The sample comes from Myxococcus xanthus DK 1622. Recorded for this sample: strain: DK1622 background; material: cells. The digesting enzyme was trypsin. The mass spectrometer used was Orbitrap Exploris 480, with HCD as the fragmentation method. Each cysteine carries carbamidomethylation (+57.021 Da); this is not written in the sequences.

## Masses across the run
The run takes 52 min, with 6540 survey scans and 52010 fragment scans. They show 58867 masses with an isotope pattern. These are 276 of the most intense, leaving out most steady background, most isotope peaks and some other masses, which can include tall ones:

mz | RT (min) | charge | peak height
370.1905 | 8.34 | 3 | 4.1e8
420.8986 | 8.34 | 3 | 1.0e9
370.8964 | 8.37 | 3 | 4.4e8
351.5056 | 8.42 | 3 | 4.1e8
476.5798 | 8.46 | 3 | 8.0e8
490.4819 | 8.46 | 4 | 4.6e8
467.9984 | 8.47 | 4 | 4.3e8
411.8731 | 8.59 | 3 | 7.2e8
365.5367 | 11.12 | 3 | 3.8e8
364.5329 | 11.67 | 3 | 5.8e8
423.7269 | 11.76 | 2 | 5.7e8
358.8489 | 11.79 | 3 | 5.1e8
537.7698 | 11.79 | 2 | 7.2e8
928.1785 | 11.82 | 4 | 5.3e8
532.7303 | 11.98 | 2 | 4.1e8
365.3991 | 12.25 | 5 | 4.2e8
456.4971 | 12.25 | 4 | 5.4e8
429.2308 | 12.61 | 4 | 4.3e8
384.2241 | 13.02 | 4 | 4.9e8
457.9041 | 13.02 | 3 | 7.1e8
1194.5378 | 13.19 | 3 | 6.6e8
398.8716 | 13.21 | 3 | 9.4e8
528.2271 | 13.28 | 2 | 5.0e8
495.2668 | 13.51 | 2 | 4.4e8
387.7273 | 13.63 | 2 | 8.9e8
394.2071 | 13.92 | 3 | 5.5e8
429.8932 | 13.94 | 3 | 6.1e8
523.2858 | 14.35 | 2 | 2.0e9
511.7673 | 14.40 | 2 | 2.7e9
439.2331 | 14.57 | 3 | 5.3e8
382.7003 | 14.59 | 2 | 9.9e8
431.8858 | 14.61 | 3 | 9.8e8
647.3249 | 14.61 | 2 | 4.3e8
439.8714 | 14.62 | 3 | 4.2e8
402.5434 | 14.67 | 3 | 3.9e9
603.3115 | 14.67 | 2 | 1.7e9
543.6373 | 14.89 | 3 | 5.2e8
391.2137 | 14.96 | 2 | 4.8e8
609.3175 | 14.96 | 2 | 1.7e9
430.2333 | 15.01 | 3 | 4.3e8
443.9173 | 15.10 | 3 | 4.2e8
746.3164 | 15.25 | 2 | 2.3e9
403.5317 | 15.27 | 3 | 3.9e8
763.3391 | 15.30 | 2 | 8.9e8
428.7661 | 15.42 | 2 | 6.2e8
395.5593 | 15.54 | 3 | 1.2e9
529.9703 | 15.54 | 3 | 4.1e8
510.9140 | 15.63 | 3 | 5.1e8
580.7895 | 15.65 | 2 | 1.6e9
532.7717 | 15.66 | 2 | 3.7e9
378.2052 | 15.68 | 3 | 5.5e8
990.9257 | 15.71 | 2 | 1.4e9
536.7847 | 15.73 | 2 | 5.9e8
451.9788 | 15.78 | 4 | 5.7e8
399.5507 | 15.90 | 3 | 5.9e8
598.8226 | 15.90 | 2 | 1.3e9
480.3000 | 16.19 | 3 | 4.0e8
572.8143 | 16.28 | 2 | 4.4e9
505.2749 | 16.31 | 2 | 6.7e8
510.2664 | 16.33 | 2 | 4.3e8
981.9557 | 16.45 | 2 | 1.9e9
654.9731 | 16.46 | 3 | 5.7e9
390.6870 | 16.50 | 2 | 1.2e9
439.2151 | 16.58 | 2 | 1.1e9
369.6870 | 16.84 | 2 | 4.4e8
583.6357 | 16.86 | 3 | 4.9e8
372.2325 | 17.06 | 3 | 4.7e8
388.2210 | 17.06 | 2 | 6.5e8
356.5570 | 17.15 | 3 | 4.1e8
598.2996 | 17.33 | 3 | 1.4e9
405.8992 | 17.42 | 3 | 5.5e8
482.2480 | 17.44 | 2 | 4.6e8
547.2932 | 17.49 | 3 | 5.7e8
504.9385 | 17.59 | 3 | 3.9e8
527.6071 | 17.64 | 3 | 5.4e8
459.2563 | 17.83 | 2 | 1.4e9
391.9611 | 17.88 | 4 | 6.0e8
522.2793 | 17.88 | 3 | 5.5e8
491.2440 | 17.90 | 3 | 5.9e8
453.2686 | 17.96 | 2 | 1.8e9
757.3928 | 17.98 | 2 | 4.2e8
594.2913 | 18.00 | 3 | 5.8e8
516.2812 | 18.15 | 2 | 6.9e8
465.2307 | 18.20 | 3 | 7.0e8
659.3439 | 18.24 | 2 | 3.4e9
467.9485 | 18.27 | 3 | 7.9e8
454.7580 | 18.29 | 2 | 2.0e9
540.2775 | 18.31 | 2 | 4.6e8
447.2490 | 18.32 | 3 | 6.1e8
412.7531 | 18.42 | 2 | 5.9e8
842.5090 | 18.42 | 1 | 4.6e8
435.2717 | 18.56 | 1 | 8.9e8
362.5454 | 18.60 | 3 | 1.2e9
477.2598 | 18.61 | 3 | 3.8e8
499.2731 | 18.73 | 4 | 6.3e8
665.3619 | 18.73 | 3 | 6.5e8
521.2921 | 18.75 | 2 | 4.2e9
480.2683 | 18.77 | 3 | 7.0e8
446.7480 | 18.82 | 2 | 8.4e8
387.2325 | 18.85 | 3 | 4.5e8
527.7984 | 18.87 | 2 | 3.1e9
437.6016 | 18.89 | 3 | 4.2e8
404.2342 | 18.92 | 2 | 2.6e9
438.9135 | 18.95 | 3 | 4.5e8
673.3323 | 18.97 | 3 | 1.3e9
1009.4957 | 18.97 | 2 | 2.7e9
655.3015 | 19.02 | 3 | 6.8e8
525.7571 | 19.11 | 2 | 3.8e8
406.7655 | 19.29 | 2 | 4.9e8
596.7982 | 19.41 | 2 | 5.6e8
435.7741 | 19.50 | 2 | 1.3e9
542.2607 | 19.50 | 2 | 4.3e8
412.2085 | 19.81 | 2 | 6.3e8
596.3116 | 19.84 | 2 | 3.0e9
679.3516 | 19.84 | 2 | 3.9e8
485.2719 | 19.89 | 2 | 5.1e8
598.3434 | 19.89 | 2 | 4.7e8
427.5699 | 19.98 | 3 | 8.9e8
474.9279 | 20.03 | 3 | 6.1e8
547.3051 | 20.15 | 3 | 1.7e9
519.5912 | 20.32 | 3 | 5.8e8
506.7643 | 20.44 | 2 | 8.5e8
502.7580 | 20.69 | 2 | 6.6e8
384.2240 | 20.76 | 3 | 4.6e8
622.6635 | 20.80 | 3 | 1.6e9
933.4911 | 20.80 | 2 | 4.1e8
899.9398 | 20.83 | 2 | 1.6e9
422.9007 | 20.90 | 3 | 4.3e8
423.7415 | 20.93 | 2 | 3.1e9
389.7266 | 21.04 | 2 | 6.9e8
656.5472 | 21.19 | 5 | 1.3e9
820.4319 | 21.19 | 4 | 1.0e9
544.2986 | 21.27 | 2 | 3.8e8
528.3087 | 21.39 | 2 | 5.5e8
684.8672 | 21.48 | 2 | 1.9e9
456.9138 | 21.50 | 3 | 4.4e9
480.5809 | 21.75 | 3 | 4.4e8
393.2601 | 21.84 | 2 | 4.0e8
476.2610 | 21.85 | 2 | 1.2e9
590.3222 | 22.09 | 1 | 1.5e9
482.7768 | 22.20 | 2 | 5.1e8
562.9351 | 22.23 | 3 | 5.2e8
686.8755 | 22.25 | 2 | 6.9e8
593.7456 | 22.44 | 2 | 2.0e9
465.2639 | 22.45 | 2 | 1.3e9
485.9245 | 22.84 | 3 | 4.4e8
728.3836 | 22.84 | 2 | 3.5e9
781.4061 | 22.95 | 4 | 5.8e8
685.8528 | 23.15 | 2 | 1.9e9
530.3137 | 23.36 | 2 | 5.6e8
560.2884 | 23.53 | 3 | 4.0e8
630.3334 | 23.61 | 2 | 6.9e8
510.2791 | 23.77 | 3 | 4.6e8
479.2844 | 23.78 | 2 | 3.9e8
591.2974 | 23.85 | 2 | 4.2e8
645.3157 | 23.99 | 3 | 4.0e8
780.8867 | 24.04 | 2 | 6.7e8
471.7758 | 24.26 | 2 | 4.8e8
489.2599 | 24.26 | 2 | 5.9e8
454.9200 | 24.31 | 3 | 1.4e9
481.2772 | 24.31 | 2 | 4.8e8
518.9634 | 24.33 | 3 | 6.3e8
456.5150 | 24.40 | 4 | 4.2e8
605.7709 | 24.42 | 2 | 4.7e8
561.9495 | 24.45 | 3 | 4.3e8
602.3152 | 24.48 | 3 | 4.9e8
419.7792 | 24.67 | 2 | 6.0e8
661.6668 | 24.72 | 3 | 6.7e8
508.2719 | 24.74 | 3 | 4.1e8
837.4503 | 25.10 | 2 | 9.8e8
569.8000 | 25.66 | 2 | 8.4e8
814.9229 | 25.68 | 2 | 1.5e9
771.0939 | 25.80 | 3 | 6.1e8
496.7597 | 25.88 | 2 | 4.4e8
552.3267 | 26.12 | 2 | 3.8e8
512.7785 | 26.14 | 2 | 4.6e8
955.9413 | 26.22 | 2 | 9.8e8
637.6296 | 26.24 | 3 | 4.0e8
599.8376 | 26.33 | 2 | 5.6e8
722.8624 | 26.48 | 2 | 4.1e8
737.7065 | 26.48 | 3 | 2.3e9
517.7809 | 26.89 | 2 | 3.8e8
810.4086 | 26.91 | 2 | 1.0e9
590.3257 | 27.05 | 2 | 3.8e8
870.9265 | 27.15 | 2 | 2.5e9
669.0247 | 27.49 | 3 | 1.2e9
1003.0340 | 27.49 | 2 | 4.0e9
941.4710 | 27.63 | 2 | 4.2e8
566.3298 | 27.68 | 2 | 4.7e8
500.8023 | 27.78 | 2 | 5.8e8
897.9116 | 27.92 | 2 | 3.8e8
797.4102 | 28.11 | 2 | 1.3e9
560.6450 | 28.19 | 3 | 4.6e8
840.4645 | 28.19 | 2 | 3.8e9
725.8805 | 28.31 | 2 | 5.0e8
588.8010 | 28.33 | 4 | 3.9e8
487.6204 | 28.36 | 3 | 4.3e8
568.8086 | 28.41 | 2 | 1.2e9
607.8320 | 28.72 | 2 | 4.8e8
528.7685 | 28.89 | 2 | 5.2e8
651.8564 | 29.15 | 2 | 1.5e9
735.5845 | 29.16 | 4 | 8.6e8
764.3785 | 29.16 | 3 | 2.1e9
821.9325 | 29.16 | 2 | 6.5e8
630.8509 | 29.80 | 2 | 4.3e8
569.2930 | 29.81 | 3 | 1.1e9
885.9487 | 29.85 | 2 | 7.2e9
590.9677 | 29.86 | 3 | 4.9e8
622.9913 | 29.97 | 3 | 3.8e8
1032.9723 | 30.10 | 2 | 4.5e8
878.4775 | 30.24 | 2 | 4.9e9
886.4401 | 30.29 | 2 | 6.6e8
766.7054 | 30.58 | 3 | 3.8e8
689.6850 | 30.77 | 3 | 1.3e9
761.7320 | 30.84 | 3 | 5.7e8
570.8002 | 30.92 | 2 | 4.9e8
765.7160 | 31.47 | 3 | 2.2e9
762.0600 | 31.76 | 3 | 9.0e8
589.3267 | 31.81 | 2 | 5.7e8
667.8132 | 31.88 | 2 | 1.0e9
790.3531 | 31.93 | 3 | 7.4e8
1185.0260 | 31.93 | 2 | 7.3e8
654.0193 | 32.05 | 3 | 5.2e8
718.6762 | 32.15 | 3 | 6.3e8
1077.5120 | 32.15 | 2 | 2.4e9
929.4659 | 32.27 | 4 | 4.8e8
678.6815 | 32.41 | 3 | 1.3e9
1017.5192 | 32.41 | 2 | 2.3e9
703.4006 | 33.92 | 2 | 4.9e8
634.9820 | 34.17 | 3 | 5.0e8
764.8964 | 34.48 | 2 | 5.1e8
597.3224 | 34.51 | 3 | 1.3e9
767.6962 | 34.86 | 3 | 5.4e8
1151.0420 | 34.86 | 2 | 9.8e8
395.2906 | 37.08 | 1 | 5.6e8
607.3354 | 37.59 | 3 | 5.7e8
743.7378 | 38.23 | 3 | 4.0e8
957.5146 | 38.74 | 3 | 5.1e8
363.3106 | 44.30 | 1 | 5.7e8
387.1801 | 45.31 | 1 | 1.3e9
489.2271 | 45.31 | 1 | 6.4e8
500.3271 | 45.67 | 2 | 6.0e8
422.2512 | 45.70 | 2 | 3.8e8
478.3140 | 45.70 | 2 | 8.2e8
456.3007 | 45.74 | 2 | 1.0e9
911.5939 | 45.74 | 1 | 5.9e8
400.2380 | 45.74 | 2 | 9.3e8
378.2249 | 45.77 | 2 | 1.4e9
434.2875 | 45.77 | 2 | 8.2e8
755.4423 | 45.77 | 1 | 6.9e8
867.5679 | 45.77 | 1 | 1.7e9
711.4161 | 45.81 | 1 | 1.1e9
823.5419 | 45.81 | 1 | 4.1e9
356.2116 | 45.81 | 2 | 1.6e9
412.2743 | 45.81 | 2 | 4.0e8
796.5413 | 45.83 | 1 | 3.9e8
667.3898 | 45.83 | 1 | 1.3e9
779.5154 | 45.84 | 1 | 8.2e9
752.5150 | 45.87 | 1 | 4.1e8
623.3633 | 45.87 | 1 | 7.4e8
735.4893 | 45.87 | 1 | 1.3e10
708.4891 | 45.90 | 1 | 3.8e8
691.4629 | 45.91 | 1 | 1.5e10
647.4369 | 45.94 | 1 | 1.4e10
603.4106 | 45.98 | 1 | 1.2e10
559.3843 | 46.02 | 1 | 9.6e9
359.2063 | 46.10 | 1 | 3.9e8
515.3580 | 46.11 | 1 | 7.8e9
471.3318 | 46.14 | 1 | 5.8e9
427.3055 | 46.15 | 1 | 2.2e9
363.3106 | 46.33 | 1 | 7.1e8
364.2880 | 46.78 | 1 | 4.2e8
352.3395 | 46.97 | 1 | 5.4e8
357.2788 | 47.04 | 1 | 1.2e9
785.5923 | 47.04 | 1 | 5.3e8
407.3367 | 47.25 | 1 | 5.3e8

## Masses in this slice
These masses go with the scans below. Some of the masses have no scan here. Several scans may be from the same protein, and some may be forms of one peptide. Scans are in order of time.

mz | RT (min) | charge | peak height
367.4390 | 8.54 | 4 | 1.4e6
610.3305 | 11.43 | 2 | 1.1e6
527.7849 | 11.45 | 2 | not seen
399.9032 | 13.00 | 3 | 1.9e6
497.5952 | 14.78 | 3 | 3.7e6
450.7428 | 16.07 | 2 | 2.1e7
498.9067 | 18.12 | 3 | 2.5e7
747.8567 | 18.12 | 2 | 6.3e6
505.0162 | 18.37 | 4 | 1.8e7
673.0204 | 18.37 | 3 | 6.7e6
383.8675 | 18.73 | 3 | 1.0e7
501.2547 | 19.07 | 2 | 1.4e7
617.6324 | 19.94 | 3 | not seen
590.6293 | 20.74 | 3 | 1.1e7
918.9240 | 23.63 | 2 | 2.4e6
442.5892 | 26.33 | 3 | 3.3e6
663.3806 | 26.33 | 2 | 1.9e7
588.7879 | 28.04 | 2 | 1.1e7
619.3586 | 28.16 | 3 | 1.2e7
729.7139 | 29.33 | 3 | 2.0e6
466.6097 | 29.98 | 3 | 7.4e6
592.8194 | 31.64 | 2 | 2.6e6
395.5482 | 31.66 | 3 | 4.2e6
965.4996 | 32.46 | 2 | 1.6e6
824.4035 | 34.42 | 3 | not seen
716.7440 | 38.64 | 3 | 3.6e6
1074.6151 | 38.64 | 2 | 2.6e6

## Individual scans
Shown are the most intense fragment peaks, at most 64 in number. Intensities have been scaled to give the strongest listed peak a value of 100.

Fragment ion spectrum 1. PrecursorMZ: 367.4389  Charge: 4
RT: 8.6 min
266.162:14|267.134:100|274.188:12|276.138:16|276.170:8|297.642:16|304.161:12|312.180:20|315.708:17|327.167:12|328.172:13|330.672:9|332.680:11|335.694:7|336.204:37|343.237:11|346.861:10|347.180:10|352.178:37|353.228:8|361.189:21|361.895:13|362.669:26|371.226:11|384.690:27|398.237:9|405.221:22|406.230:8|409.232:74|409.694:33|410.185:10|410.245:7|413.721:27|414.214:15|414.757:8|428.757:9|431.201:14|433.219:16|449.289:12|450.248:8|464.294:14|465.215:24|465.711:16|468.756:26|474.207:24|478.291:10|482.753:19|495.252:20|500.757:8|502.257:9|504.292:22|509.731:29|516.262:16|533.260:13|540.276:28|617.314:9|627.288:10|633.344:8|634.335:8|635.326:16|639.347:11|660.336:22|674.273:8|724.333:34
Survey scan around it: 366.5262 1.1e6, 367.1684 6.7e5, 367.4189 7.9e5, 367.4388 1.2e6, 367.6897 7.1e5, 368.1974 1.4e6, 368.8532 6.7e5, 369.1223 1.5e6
Call: VHVIAEDERNER
How sure: high, 99%
Other candidates: nothing close
Annotated peaks: 304.161 y2, 336.204 b3, 352.178 y5^2, 409.694 y6^2, 449.289 b4, 465.215 y7-H2O^2, 474.207 y7^2, 509.731 y8^2, 516.262 b9-H2O^2

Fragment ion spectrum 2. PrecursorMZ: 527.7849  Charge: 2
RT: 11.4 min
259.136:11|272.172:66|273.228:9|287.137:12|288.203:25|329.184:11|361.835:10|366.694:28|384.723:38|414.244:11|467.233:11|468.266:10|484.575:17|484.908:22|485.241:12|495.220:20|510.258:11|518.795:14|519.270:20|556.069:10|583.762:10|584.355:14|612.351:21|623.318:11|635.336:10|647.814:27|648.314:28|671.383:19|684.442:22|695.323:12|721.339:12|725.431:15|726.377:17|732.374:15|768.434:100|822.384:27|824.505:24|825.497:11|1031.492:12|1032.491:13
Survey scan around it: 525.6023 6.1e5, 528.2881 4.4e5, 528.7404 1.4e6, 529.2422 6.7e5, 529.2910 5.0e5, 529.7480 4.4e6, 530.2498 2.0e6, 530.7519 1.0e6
Call: GSAAPSAVAPAR
How sure: fairly high, 90%
Other candidates: nothing close
Annotated peaks: 287.137 b4, 329.184 SAVA internal, 384.723 y8^2, 414.244 y4, 519.270 prec-NH3^2, 584.355 y6, 623.318 b8-H2O, 671.383 y7, 768.434 y8

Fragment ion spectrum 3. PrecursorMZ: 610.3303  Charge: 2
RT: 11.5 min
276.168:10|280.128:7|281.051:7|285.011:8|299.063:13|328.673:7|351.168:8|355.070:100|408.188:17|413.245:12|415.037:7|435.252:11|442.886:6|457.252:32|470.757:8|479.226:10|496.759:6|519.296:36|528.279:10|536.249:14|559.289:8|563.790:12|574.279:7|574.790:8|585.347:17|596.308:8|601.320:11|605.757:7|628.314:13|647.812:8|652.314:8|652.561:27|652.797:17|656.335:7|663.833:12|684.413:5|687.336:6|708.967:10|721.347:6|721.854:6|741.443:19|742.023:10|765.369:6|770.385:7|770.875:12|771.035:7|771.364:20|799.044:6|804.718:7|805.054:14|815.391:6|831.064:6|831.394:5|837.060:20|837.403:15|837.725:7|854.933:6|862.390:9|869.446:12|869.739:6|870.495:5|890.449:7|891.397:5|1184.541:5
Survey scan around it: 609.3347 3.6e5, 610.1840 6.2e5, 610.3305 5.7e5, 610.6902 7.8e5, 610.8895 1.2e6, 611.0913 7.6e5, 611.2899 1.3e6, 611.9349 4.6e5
Call: (pyro)-QAPAGAGVKPGQR
How sure: high, 99%
Other candidates: nothing close
Annotated peaks: 280.128 b3, 351.168 b4, 408.188 b5, 435.252 y9^2, 457.252 y4, 479.226 b6, 519.296 y11^2, 536.249 b7, 585.347 y5, 601.320 prec-H2O^2, 684.413 y6, 741.443 y7

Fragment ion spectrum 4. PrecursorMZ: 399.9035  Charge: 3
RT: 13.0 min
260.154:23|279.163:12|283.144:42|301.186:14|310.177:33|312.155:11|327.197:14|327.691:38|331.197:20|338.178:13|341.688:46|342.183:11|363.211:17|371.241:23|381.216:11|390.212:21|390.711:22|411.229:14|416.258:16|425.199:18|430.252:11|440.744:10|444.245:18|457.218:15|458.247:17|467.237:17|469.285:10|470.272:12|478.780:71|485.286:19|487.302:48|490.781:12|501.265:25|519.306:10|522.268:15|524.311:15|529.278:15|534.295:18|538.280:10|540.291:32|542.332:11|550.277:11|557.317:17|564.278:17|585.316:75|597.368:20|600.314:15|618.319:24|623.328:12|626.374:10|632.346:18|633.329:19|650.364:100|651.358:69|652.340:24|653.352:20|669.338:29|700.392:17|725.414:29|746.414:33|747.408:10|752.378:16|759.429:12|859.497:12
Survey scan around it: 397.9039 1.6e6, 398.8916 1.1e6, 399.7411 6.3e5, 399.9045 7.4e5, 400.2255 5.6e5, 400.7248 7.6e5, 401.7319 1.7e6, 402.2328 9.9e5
Call: LQPLKQDTVR
How sure: fairly high, 90%
Other candidates: nothing close
Annotated peaks: 430.252 y7^2, 478.780 y8^2, 534.295 y9-NH3^2, 600.314 y5-H2O, 618.319 y5, 746.414 y6, 859.497 y7

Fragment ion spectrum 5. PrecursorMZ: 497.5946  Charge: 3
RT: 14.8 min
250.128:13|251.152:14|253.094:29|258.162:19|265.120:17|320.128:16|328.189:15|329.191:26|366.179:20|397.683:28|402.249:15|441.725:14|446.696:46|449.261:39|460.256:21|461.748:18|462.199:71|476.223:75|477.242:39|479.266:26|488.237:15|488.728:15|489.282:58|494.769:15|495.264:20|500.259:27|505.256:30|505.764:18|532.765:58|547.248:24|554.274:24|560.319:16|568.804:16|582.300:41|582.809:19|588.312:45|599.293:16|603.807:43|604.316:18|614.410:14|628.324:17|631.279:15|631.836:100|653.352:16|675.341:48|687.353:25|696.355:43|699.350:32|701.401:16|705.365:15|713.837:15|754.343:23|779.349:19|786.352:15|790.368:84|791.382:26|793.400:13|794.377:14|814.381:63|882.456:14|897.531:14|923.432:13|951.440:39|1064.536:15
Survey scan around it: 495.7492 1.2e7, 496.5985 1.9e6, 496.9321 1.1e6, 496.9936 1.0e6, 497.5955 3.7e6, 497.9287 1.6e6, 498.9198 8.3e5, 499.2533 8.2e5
Call: VEVVLHDAQGNPGR
How sure: high, 99%
Other candidates: nothing close
Annotated peaks: 328.189 b3, 329.191 y3, 366.179 LHD internal, 476.223 y9^2, 500.259 y5, 532.765 y10^2, 582.300 y11^2, 628.324 y6, 631.836 y12^2, 687.353 y13-H2O^2, 696.355 y13^2, 699.350 y7, 814.381 y8, 951.440 y9, 1064.536 y10
Probably mixed in: IRIEGHTDSMGNDASNLR, 4+, precursor 497.24. Ions: 402.249 y3, 489.282 y4, 560.319 y5, 675.341 y6

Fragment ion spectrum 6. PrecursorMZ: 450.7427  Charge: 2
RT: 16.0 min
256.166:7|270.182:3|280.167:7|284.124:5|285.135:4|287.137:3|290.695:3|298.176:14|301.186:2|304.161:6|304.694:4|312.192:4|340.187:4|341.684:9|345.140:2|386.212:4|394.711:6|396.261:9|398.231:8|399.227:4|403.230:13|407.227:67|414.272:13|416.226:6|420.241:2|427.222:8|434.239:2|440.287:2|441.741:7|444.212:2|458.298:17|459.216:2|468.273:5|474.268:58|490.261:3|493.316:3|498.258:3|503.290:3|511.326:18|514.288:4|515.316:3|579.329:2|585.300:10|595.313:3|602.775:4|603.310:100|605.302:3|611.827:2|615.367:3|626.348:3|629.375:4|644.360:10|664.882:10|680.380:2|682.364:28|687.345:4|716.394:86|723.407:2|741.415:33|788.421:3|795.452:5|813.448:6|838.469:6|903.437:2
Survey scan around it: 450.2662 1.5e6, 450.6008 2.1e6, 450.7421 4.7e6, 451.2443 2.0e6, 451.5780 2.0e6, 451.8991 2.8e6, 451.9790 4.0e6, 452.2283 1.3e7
Call: SPLEAVER
How sure: high, 99%
Other candidates: nothing close
Annotated peaks: 270.182 a3, 280.167 b3-H2O, 287.137 y2-NH3, 298.176 b3, 304.161 y2, 340.187 PLE internal, 399.227 a4, 403.230 y3, 407.227 y7^2, 427.222 b4, 441.741 prec-H2O^2, 474.268 y4, 498.258 b5, 585.300 y5-H2O, 603.310 y5, 716.394 y6, 813.448 y7
Probably mixed in: ATKLPPPGEPLTK, 3+, precursor 450.27. Ions: 301.186 b3, 414.272 b4, 458.298 y4, 511.326 b5, 644.360 y6, 741.415 y7, 838.469 y8

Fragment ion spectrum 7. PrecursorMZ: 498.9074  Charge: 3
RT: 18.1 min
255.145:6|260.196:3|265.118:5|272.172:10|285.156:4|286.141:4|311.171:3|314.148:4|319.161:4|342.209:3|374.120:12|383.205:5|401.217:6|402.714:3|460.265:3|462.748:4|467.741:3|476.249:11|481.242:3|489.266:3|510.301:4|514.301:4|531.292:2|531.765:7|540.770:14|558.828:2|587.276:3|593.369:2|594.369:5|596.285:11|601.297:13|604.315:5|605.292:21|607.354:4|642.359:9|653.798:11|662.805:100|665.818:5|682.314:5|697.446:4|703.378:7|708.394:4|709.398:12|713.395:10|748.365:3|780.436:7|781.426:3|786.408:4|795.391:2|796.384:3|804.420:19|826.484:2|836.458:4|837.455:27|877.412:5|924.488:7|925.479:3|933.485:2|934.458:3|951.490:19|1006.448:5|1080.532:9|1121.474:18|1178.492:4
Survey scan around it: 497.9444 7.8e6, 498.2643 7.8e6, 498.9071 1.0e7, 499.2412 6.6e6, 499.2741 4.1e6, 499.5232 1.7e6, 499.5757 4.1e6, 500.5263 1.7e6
Call: GIDEEFTVREDGK
How sure: high, 99%
Other candidates: nothing close
Annotated peaks: 286.141 b3, 319.161 y3, 374.120 DEE internal, 402.714 y7^2, 476.249 y8^2, 531.765 y9-H2O^2, 540.770 y9^2, 587.276 y5-NH3, 596.285 y10-H2O^2, 605.292 y10^2, 653.798 y11-H2O^2, 662.805 y11^2, 703.378 y6, 786.408 y7-H2O, 804.420 y7, 933.485 y8-H2O, 934.458 y8-NH3, 951.490 y8, 1080.532 y9

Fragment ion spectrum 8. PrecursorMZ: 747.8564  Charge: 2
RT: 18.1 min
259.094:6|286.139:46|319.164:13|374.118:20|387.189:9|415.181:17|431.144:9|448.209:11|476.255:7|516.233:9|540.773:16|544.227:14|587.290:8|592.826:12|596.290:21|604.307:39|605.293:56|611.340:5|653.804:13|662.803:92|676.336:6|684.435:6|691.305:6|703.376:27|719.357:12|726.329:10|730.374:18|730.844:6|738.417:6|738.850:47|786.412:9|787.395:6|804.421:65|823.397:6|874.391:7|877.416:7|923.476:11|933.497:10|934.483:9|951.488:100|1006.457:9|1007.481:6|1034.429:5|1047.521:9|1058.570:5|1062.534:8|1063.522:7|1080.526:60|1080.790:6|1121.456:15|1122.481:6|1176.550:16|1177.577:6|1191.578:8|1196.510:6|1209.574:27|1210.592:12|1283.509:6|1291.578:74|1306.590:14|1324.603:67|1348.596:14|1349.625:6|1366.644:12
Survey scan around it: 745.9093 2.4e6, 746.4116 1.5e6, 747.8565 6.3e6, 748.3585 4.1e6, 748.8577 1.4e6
The same neutral mass as scan 7, in a different charge state and at about the same time. The peaks in common include scan 7's y6, y7, y8, y8^2, y9, y9^2, y10^2 and y11^2.
Call: GIDEEFTVREDGK
How sure: high, 99%
Other candidates: nothing close
Annotated peaks: 259.094 EE internal, 286.139 b3, 319.164 y3, 374.118 DEE internal, 387.189 a4, 415.181 b4, 448.209 y4, 476.255 y8^2, 516.233 a5, 540.773 y9^2, 544.227 b5, 587.290 y5-NH3, 596.290 y10-H2O^2, 604.307 y5, 605.293 y10^2, 653.804 y11-H2O^2, 662.803 y11^2, 691.305 b6, 703.376 y6, 719.357 y12^2, 738.850 prec-H2O^2, 786.412 y7-H2O, 787.395 y7-NH3, 804.421 y7, 933.497 y8-H2O, 951.488 y8, 1047.521 b9, 1062.534 y9-H2O, 1063.522 y9-NH3, 1080.526 y9, 1176.550 b10, 1191.578 y10-H2O, 1209.574 y10, 1291.578 b11, 1306.590 y11-H2O, 1324.603 y11, 1348.596 b12

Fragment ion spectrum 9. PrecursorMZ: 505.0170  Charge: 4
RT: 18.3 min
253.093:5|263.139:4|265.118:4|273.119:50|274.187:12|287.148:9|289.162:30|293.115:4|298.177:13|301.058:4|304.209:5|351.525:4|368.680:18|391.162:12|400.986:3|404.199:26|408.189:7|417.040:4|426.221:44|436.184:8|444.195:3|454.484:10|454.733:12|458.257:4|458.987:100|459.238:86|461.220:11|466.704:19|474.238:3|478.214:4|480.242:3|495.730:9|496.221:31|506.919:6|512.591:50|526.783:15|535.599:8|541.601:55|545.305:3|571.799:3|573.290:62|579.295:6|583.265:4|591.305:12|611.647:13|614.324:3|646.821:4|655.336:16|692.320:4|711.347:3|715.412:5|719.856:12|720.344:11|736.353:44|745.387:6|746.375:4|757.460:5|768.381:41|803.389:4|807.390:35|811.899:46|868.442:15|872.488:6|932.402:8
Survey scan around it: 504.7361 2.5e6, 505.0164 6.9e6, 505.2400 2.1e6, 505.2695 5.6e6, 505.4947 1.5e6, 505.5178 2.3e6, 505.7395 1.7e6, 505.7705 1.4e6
Call: LAPLSPEQEHNLREEVR
How sure: high, 99%
Other candidates: nothing close
Annotated peaks: 274.187 y2, 298.177 PLS internal, 351.525 y8^3, 458.257 y7^2, 458.987 y15^4, 459.238 y15^4 isotope, 480.242 y11^3, 512.591 y12^3, 526.783 y8^2, 541.601 y13^3, 579.295 y14^3, 591.305 y9^2, 611.647 y15^3, 646.821 y10-NH3^2, 655.336 y10^2, 711.347 y11-NH3^2, 719.856 y11^2, 768.381 y12^2, 803.389 y13-NH3^2, 811.899 y13^2, 868.442 y14^2

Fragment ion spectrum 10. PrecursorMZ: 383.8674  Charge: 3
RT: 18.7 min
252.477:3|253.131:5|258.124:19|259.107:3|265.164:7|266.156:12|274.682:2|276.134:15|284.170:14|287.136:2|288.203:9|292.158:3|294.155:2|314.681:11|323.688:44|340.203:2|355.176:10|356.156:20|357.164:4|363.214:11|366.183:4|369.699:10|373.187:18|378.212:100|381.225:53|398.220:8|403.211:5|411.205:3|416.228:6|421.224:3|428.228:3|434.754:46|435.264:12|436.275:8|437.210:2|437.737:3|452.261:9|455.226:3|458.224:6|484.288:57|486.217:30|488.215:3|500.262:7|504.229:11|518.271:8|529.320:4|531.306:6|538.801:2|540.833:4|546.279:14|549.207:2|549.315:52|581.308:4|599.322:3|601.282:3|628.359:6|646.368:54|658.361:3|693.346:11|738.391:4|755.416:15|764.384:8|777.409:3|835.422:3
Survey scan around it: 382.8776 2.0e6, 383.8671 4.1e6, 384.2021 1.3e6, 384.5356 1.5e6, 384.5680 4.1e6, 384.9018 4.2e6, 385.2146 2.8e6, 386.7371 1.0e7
Call: QFPMPPAPHK
How sure: high, 99%
Other candidates: nothing close
Annotated peaks: 258.124 b2-H2O, 259.107 b2-NH3, 276.134 b2, 284.170 y2, 292.158 y8^3, 323.688 y6^2, 355.176 b3-H2O, 363.214 y3-H2O, 373.187 b3, 381.225 y3, 403.211 PAPH internal, 437.737 y8^2, 452.261 y4, 486.217 b4-H2O, 500.262 PPAPH internal, 504.229 b4, 549.315 y5, 601.282 b5, 646.368 y6, 777.409 y7

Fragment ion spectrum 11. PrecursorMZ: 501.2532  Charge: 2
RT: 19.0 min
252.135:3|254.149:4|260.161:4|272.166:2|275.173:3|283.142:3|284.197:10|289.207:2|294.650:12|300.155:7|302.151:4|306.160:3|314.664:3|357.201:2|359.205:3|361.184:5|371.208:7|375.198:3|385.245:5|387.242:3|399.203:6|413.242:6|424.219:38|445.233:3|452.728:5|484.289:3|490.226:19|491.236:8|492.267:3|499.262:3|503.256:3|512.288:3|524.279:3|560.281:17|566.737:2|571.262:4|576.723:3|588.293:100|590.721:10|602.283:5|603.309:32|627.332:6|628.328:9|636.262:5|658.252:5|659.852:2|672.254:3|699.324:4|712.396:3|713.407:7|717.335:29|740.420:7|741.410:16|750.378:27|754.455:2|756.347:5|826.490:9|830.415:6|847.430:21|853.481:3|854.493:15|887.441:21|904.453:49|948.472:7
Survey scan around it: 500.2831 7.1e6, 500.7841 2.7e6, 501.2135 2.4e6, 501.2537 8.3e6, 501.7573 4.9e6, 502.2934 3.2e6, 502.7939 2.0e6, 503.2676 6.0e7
Call: PGPFIEDAR
How sure: fairly high, 90%
Other candidates: nothing close
Annotated peaks: 252.135 b3, 302.151 GPF internal, 361.184 y3, 371.208 a4, 399.203 b4, 424.219 y7^2, 452.728 y8^2, 484.289 a5, 490.226 y4, 512.288 b5, 602.283 PFIED internal, 603.309 y5, 750.378 y6, 847.430 y7, 904.453 y8

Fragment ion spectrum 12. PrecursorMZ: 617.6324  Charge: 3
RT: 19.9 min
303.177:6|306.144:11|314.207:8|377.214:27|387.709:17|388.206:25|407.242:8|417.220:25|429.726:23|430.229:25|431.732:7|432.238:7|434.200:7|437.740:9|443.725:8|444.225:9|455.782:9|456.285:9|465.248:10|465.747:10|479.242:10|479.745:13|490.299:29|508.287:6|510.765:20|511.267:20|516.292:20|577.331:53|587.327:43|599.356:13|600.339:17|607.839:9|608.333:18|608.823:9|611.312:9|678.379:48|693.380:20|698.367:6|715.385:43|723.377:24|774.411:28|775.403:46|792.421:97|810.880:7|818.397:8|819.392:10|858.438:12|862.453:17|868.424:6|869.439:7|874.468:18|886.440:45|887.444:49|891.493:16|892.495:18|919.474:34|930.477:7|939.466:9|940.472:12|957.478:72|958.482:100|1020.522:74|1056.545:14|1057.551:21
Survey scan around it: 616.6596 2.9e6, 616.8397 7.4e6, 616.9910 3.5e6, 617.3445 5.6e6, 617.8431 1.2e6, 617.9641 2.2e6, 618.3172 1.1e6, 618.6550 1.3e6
Call: SQLDWAEAEQPGHAGVR
How sure: medium, 70%
Other candidates: none of these [very low, 30%]
Annotated peaks: 511.267 y10^2, 611.312 y12^2, 693.380 y7, 818.397 y15^2
Probably mixed in: LVTGFQAVNQR, 2+, precursor 616.84. Ions: 303.177 y2, 314.207 b3, 417.220 y3, 516.292 y4, 587.327 y5, 715.385 y6, 862.453 y7, 919.474 y8, 1020.522 y9

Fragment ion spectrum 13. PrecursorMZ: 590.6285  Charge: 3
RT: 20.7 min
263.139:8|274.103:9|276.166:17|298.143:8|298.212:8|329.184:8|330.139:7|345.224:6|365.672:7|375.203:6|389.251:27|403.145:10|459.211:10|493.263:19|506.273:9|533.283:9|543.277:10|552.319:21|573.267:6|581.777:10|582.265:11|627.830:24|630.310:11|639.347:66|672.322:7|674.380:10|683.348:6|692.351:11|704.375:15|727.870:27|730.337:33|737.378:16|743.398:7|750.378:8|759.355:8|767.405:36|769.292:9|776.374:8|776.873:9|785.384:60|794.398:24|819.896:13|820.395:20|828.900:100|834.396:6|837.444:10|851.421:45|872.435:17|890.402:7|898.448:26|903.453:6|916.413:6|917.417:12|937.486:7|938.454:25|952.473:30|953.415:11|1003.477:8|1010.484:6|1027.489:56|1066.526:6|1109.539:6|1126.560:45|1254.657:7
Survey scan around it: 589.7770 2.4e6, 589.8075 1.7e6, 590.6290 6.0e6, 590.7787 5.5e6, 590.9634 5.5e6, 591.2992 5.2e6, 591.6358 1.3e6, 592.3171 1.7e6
Call: LSDAEKVEMQSYITR
How sure: high, 99%
Other candidates: nothing close
Annotated peaks: 274.103 SDA internal, 276.166 y2, 298.143 b3-H2O, 329.184 AEK internal, 375.203 y6-H2O^2, 389.251 y3, 403.145 SDAE internal, 552.319 y4, 627.830 y10^2, 639.347 y5, 683.348 y11-H2O^2, 692.351 y11^2, 727.870 y12^2, 743.398 b7, 750.378 y6-NH3, 767.405 y6, 776.374 y13-H2O^2, 776.873 y13-NH3^2, 785.384 y13^2, 819.896 y14-H2O^2, 820.395 y14-H2O^2 isotope, 828.900 y14^2, 872.435 b8, 898.448 y7, 1003.477 b9, 1027.489 y8, 1109.539 y9-NH3, 1126.560 y9, 1254.657 y10

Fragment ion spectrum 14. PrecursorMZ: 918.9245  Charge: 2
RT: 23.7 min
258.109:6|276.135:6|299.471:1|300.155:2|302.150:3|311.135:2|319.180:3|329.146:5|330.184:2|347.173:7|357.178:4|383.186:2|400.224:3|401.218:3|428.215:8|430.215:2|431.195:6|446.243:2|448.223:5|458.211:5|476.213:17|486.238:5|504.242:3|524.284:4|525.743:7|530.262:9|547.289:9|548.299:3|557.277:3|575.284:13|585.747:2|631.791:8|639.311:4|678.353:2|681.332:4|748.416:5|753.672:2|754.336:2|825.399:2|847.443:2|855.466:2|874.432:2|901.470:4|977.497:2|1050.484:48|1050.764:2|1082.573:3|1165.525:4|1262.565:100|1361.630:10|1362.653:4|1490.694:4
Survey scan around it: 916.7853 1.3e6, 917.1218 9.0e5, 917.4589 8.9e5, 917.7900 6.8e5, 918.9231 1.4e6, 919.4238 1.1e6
Call: FAGAEVPDPQADDTFTR
How sure: high, 99%
Other candidates: nothing close
Annotated peaks: 258.109 GAE internal, 276.135 b3, 300.155 AEV internal, 329.146 AGAE internal, 347.173 b4, 357.178 GAEV internal, 448.223 a5, 458.211 b5-H2O, 476.213 b5, 524.284 y4, 525.743 y9^2, 547.289 a6, 557.277 b6-H2O, 575.284 b6, 631.791 y11^2, 639.311 y5, 681.332 y12^2, 754.336 y6, 1050.484 y9, 1165.525 y10, 1262.565 y11, 1361.630 y12, 1490.694 y13

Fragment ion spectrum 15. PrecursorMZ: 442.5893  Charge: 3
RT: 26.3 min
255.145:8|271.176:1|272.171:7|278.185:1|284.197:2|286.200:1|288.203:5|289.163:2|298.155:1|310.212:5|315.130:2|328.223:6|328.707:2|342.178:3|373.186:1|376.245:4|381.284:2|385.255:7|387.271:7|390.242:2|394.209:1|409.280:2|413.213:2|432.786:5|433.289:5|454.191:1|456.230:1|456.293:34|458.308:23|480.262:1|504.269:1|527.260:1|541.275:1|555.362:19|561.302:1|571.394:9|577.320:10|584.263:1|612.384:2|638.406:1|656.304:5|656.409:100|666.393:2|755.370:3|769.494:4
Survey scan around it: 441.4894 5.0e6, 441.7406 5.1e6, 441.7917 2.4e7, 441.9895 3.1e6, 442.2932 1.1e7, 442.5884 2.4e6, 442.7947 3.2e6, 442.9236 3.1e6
Call: AAAQAGADVIAVIR
How sure: high, 99%
Other candidates: nothing close
Annotated peaks: 271.176 y2-NH3, 286.200 y5^2, 288.203 y2, 342.178 b4, 387.271 y3, 413.213 b5, 458.308 y4, 541.275 b7, 571.394 y5, 656.304 b8, 755.370 b9

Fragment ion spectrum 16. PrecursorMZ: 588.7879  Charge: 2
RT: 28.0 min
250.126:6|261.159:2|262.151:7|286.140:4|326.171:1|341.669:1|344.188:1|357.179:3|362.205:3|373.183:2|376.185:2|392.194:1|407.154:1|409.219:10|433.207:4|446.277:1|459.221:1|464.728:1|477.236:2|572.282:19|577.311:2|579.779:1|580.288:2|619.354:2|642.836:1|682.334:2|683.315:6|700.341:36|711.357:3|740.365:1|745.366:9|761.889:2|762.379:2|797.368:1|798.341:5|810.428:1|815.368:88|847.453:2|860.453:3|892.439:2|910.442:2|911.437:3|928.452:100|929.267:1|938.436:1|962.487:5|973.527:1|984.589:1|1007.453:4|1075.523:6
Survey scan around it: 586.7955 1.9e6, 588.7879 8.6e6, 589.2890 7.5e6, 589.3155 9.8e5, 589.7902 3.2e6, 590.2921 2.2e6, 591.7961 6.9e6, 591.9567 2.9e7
Call: TFIDQYFSR
How sure: high, 99%
Other candidates: nothing close
Annotated peaks: 261.159 FI internal, 262.151 y2, 341.669 y5-H2O^2, 357.179 IDQ internal, 362.205 b3, 376.185 FID internal, 392.194 y3-NH3, 407.154 DQY internal, 409.219 y3, 459.221 b4-H2O, 464.728 y7^2, 477.236 b4, 572.282 y4, 579.779 prec-H2O^2, 682.334 y5-H2O, 683.315 y5-NH3, 700.341 y5, 798.341 y6-NH3, 815.368 y6, 910.442 y7-H2O, 928.452 y7, 1075.523 y8
Probably mixed in: GIDFPALCER, 2+, precursor 589.29. Ions: 286.140 b3, 433.207 b4, 745.366 y6, 892.439 y7

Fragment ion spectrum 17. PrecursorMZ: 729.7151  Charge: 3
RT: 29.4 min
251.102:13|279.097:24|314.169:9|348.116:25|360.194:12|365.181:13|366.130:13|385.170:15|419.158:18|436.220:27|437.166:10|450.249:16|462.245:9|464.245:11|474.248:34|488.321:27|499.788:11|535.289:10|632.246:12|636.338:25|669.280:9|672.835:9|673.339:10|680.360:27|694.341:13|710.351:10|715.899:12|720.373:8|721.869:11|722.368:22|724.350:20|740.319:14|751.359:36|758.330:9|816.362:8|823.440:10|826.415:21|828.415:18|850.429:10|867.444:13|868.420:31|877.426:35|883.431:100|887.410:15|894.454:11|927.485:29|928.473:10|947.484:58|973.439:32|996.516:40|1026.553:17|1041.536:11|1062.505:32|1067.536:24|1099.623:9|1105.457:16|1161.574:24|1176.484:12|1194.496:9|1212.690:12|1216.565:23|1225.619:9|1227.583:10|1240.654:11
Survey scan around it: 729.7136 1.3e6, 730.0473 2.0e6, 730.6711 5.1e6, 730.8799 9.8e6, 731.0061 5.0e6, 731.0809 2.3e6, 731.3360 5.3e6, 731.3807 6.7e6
Call: EKTGGLGANVVVDPVGGDIFDK
How sure: fairly high, 90%
Other candidates: nothing close
Annotated peaks: 314.169 VVD internal, 464.245 b10^2, 474.248 y9^2, 680.360 y13^2, 694.341 y6, 751.359 y7, 828.415 b9, 850.429 y8, 927.485 b10, 947.484 y9, 1026.553 b11, 1062.505 y10, 1161.574 y11, 1240.654 b13

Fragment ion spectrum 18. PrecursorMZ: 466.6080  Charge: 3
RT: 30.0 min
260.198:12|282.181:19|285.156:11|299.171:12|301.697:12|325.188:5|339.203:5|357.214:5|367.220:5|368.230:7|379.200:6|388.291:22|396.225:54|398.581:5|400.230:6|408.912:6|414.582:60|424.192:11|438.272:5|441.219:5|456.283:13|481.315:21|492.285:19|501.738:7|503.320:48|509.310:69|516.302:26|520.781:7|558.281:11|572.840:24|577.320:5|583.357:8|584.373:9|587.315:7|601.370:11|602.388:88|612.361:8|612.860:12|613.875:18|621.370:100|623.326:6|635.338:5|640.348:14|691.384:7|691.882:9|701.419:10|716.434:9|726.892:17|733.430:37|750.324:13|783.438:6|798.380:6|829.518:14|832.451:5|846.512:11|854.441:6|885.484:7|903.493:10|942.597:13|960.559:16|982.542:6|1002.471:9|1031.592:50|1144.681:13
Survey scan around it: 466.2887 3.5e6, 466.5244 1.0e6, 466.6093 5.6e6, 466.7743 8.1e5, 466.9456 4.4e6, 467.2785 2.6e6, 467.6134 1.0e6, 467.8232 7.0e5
Call: GVPLANLMVDKLK
How sure: fairly high, 90%
Other candidates: nothing close
Annotated peaks: 260.198 y2, 282.181 PLA internal, 299.171 LAN internal, 301.697 y5^2, 357.214 DKL internal, 367.220 y6^2, 388.291 y3, 396.225 PLAN internal, 414.582 y11^3, 438.272 b5, 456.283 VDKL internal, 503.320 y4, 509.310 PLANL internal, 516.302 y9^2, 572.840 y10^2, 584.373 y5-H2O, 602.388 y5, 612.361 y11-H2O^2, 612.860 y11-NH3^2, 621.370 y11^2, 640.348 PLANLM internal, 733.430 y6, 846.512 y7, 960.559 y8, 1031.592 y9, 1144.681 y10

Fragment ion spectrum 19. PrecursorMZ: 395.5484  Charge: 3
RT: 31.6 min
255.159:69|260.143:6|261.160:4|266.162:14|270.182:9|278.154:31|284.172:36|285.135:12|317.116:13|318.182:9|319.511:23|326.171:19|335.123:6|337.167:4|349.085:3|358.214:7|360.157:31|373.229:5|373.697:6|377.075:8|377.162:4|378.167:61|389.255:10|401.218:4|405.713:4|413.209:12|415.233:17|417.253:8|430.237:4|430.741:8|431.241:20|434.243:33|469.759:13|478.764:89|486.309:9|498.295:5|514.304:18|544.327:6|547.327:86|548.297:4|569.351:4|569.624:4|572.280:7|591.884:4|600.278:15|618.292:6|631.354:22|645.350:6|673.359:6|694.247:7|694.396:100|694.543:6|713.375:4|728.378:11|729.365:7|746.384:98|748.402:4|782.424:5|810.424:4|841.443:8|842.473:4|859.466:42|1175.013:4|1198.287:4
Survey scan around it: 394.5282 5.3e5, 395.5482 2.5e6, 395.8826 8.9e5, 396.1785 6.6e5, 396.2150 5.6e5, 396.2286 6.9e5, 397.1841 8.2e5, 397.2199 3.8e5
Call: DLPIDSLFHK
How sure: high, 99%
Other candidates: nothing close
Annotated peaks: 266.162 y2-H2O, 284.172 y2, 319.511 y8^3, 326.171 b3, 373.697 y6^2, 430.237 y7^2, 431.241 y3, 469.759 y8-H2O^2, 478.764 y8^2, 544.327 y4, 631.354 y5, 673.359 PIDSLF internal, 728.378 y6-H2O, 746.384 y6, 859.466 y7

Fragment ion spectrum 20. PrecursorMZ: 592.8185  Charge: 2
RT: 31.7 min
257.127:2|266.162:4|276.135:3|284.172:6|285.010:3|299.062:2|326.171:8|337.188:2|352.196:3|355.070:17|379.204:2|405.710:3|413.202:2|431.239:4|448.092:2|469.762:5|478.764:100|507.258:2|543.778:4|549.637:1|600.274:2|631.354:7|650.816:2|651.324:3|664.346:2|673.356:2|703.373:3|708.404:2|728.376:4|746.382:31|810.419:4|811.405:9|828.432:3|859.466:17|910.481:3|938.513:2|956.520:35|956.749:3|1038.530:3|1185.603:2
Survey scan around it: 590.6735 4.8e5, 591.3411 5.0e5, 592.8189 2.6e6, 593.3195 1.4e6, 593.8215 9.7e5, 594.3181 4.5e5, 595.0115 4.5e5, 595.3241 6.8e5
Same neutral mass as scan 19, in a different charge state and at about the same time. Recurring here: scan 19's b3, y2, y3, y5, y6, y7 and y8^2.
Call: DLPIDSLFHK
How sure: high, 99%
Other candidates: nothing close
Annotated peaks: 266.162 y2-H2O, 284.172 y2, 326.171 b3, 413.202 PIDS internal, 431.239 y3, 469.762 y8-H2O^2, 478.764 y8^2, 631.354 y5, 673.356 PIDSLF internal, 728.376 y6-H2O, 746.382 y6, 859.466 y7, 938.513 y8-H2O, 956.520 y8, 1038.530 b9

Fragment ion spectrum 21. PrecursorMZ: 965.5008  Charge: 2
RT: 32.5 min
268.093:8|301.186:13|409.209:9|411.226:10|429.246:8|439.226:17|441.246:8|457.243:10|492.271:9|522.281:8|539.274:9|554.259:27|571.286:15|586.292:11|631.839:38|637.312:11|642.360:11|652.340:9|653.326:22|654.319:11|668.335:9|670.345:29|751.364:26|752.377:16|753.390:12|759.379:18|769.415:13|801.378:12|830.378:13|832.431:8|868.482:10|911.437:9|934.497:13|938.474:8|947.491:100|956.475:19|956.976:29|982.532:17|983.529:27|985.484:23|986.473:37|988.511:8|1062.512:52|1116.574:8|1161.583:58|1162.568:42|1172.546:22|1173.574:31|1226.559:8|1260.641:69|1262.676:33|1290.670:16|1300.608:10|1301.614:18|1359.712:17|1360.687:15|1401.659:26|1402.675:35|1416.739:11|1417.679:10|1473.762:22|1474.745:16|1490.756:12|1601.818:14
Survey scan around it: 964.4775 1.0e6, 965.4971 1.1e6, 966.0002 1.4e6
Relative to scan 17, the neutral mass is about 257.14 Da lighter. Recurring here: that scan's y7, y9, y10 and y11. Shifted by that mass: that scan's b9 to 571.286 (b7 here), b10 to 670.345 (b8 here), b11 to 769.415 (b9 here), b13 to 983.529 (b11 here).
Call: TGGLGANVVVDPVGGDIFDK
How sure: high, 99%
Other candidates: nothing close
Annotated peaks: 409.209 y3, 411.226 VVDP internal, 429.246 a6, 439.226 b6-H2O, 457.243 b6, 554.259 b7-NH3, 571.286 b7, 637.312 y5, 642.360 a8, 652.340 b8-H2O, 653.326 b8-NH3, 670.345 b8, 751.364 y7, 769.415 b9, 832.431 y8-H2O, 868.482 b10, 947.491 y9, 956.475 prec-H2O^2, 956.976 prec-NH3^2, 983.529 b11, 1062.512 y10, 1161.583 y11, 1260.641 y12, 1359.712 y13, 1473.762 y14, 1601.818 y16

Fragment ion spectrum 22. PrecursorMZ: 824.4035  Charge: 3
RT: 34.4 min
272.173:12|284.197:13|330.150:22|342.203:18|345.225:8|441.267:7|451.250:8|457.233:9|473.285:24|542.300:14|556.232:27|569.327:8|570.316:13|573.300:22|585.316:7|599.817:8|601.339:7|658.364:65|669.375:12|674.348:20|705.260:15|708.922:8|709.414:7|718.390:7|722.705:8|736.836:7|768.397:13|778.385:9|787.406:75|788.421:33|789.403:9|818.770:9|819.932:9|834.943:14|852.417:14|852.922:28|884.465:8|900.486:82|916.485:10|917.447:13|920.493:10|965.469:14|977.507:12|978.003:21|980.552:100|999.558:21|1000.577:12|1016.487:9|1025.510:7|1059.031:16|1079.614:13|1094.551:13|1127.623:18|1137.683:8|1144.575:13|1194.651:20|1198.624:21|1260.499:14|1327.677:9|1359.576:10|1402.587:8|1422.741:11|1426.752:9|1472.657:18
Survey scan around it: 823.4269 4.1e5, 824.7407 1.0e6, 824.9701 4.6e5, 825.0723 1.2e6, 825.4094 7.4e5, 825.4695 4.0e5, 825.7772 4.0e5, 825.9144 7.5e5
Call: VLPMTPEPGDCFGAVLEGQGAGLR
How sure: fairly high, 90%
Other candidates: nothing close
Annotated peaks: 284.197 AVL internal, 330.150 PMT internal, 342.203 VLE internal, 345.225 y3, 473.285 y5, 542.300 b5, 601.339 y6, 658.364 y7, 768.397 b7, 787.406 y8, 852.417 y17^2, 852.922 y17^2 isotope, 900.486 y9, 965.469 y19^2, 999.558 y10, 1127.623 y12, 1472.657 b14

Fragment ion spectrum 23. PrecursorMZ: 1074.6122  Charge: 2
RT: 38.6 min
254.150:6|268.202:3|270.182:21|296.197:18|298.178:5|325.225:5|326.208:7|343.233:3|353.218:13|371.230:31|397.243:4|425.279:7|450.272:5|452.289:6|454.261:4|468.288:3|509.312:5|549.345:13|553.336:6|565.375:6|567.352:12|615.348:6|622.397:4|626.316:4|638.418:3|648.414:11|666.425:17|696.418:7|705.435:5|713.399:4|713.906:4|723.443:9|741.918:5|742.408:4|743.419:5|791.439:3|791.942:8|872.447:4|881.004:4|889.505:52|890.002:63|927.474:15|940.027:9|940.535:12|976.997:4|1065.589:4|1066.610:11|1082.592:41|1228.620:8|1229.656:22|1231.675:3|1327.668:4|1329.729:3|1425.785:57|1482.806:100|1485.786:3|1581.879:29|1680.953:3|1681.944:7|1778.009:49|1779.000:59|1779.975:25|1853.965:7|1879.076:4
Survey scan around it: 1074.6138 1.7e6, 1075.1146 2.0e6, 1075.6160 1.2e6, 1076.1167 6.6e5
Call: GVLTPVVGPVFPLEQGAQALR
How sure: high, 99%
Other candidates: nothing close
Annotated peaks: 254.150 VGP internal, 270.182 b3, 296.197 PVV internal, 298.178 TPV internal, 343.233 a4, 353.218 b4-H2O, 371.230 b4, 397.243 TPVV internal, 450.272 b5-H2O, 468.288 b5, 549.345 b6-H2O, 567.352 b6, 615.348 y6, 648.414 b7-H2O, 666.425 b7, 705.435 b8-H2O, 713.399 y13^2, 713.906 y13^2 isotope, 723.443 b8, 741.918 y14^2, 743.419 y7, 791.439 y15^2, 872.447 y8, 881.004 y17-NH3^2, 889.505 y17^2, 890.002 y17^2 isotope, 940.027 y18^2, 940.535 y18^2 isotope, 1065.589 prec-H2O^2, 1082.592 y10, 1229.656 y11, 1425.785 y13, 1482.806 y14, 1581.879 y15, 1680.953 y16, 1778.009 y17, 1779.000 y17 isotope, 1879.076 y18

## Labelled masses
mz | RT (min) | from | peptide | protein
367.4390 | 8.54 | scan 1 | VHVIAEDERNER | treZ
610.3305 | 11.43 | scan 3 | (pyro)-QAPAGAGVKPGQR | Oxidoreductase, zinc-binding dehydrogenase family (Q1CZD1)
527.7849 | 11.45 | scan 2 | GSAAPSAVAPAR | Uncharacterized protein (Q1D9F5)
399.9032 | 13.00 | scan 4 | LQPLKQDTVR | treZ
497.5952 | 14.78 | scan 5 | VEVVLHDAQGNPGR | treZ
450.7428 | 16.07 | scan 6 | SPLEAVER | kamD
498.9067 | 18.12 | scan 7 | GIDEEFTVREDGK | kamD
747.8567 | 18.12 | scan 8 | GIDEEFTVREDGK | kamD
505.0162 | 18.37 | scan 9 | LAPLSPEQEHNLREEVR | kamD
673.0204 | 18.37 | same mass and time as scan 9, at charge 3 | LAPLSPEQEHNLREEVR | kamD
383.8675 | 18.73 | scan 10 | QFPMPPAPHK | kamD
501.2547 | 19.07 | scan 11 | PGPFIEDAR | kamD
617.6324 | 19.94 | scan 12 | SQLDWAEAEQPGHAGVR (uncertain) | treZ, if the peptide is right
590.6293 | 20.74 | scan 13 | LSDAEKVEMQSYITR | Uncharacterized protein (Q1D9F5)
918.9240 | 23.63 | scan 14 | FAGAEVPDPQADDTFTR | treZ
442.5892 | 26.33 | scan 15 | AAAQAGADVIAVIR | kamD
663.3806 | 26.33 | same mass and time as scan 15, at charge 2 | AAAQAGADVIAVIR | kamD
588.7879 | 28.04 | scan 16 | TFIDQYFSR | kamD
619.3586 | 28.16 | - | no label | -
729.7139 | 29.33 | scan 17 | EKTGGLGANVVVDPVGGDIFDK | Oxidoreductase, zinc-binding dehydrogenase family (Q1CZD1)
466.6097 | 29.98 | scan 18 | GVPLANLMVDKLK | kamD
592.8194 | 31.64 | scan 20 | DLPIDSLFHK | Uncharacterized protein (Q1D9F5)
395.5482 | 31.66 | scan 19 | DLPIDSLFHK | Uncharacterized protein (Q1D9F5)
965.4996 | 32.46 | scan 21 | TGGLGANVVVDPVGGDIFDK | Oxidoreductase, zinc-binding dehydrogenase family (Q1CZD1)
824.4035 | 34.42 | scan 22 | VLPMTPEPGDCFGAVLEGQGAGLR | treZ
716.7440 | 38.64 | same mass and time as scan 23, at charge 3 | GVLTPVVGPVFPLEQGAQALR | Oxidoreductase, zinc-binding dehydrogenase family (Q1CZD1)
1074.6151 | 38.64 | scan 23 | GVLTPVVGPVFPLEQGAQALR | Oxidoreductase, zinc-binding dehydrogenase family (Q1CZD1)

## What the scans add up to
- Scans 1, 4, 5, 14 and 22: 5 peptides of Malto-oligosyltrehalose trehalohydrolase (treZ, Q1DEW3). These scans cover residues 41-78, 308-319, 484-500 and 597-606 of its 621 residues. Scan 12 may belong here too.
- Scans 2, 13, 19 and 20: 3 peptides of Uncharacterized protein (MXAN_2499, Q1D9F5). These scans cover residues 65-76, 148-157 and 178-192 of its 218 residues.
- Scans 3, 17, 21 and 23: 4 peptides of Oxidoreductase, zinc-binding dehydrogenase family (MXAN_6107, Q1CZD1). These scans cover residues 70-82, 200-221 and 287-307 of its 325 residues.
- Scans 6, 7, 8, 9, 10, 11, 15, 16 and 18: 8 peptides of D-lysine 5,6-aminomutase, alpha subunit (kamD, Q1D462). These scans cover residues 2-10, 54-66, 89-96, 105-121, 144-153, 171-184, 275-283 and 437-449 of its 516 residues.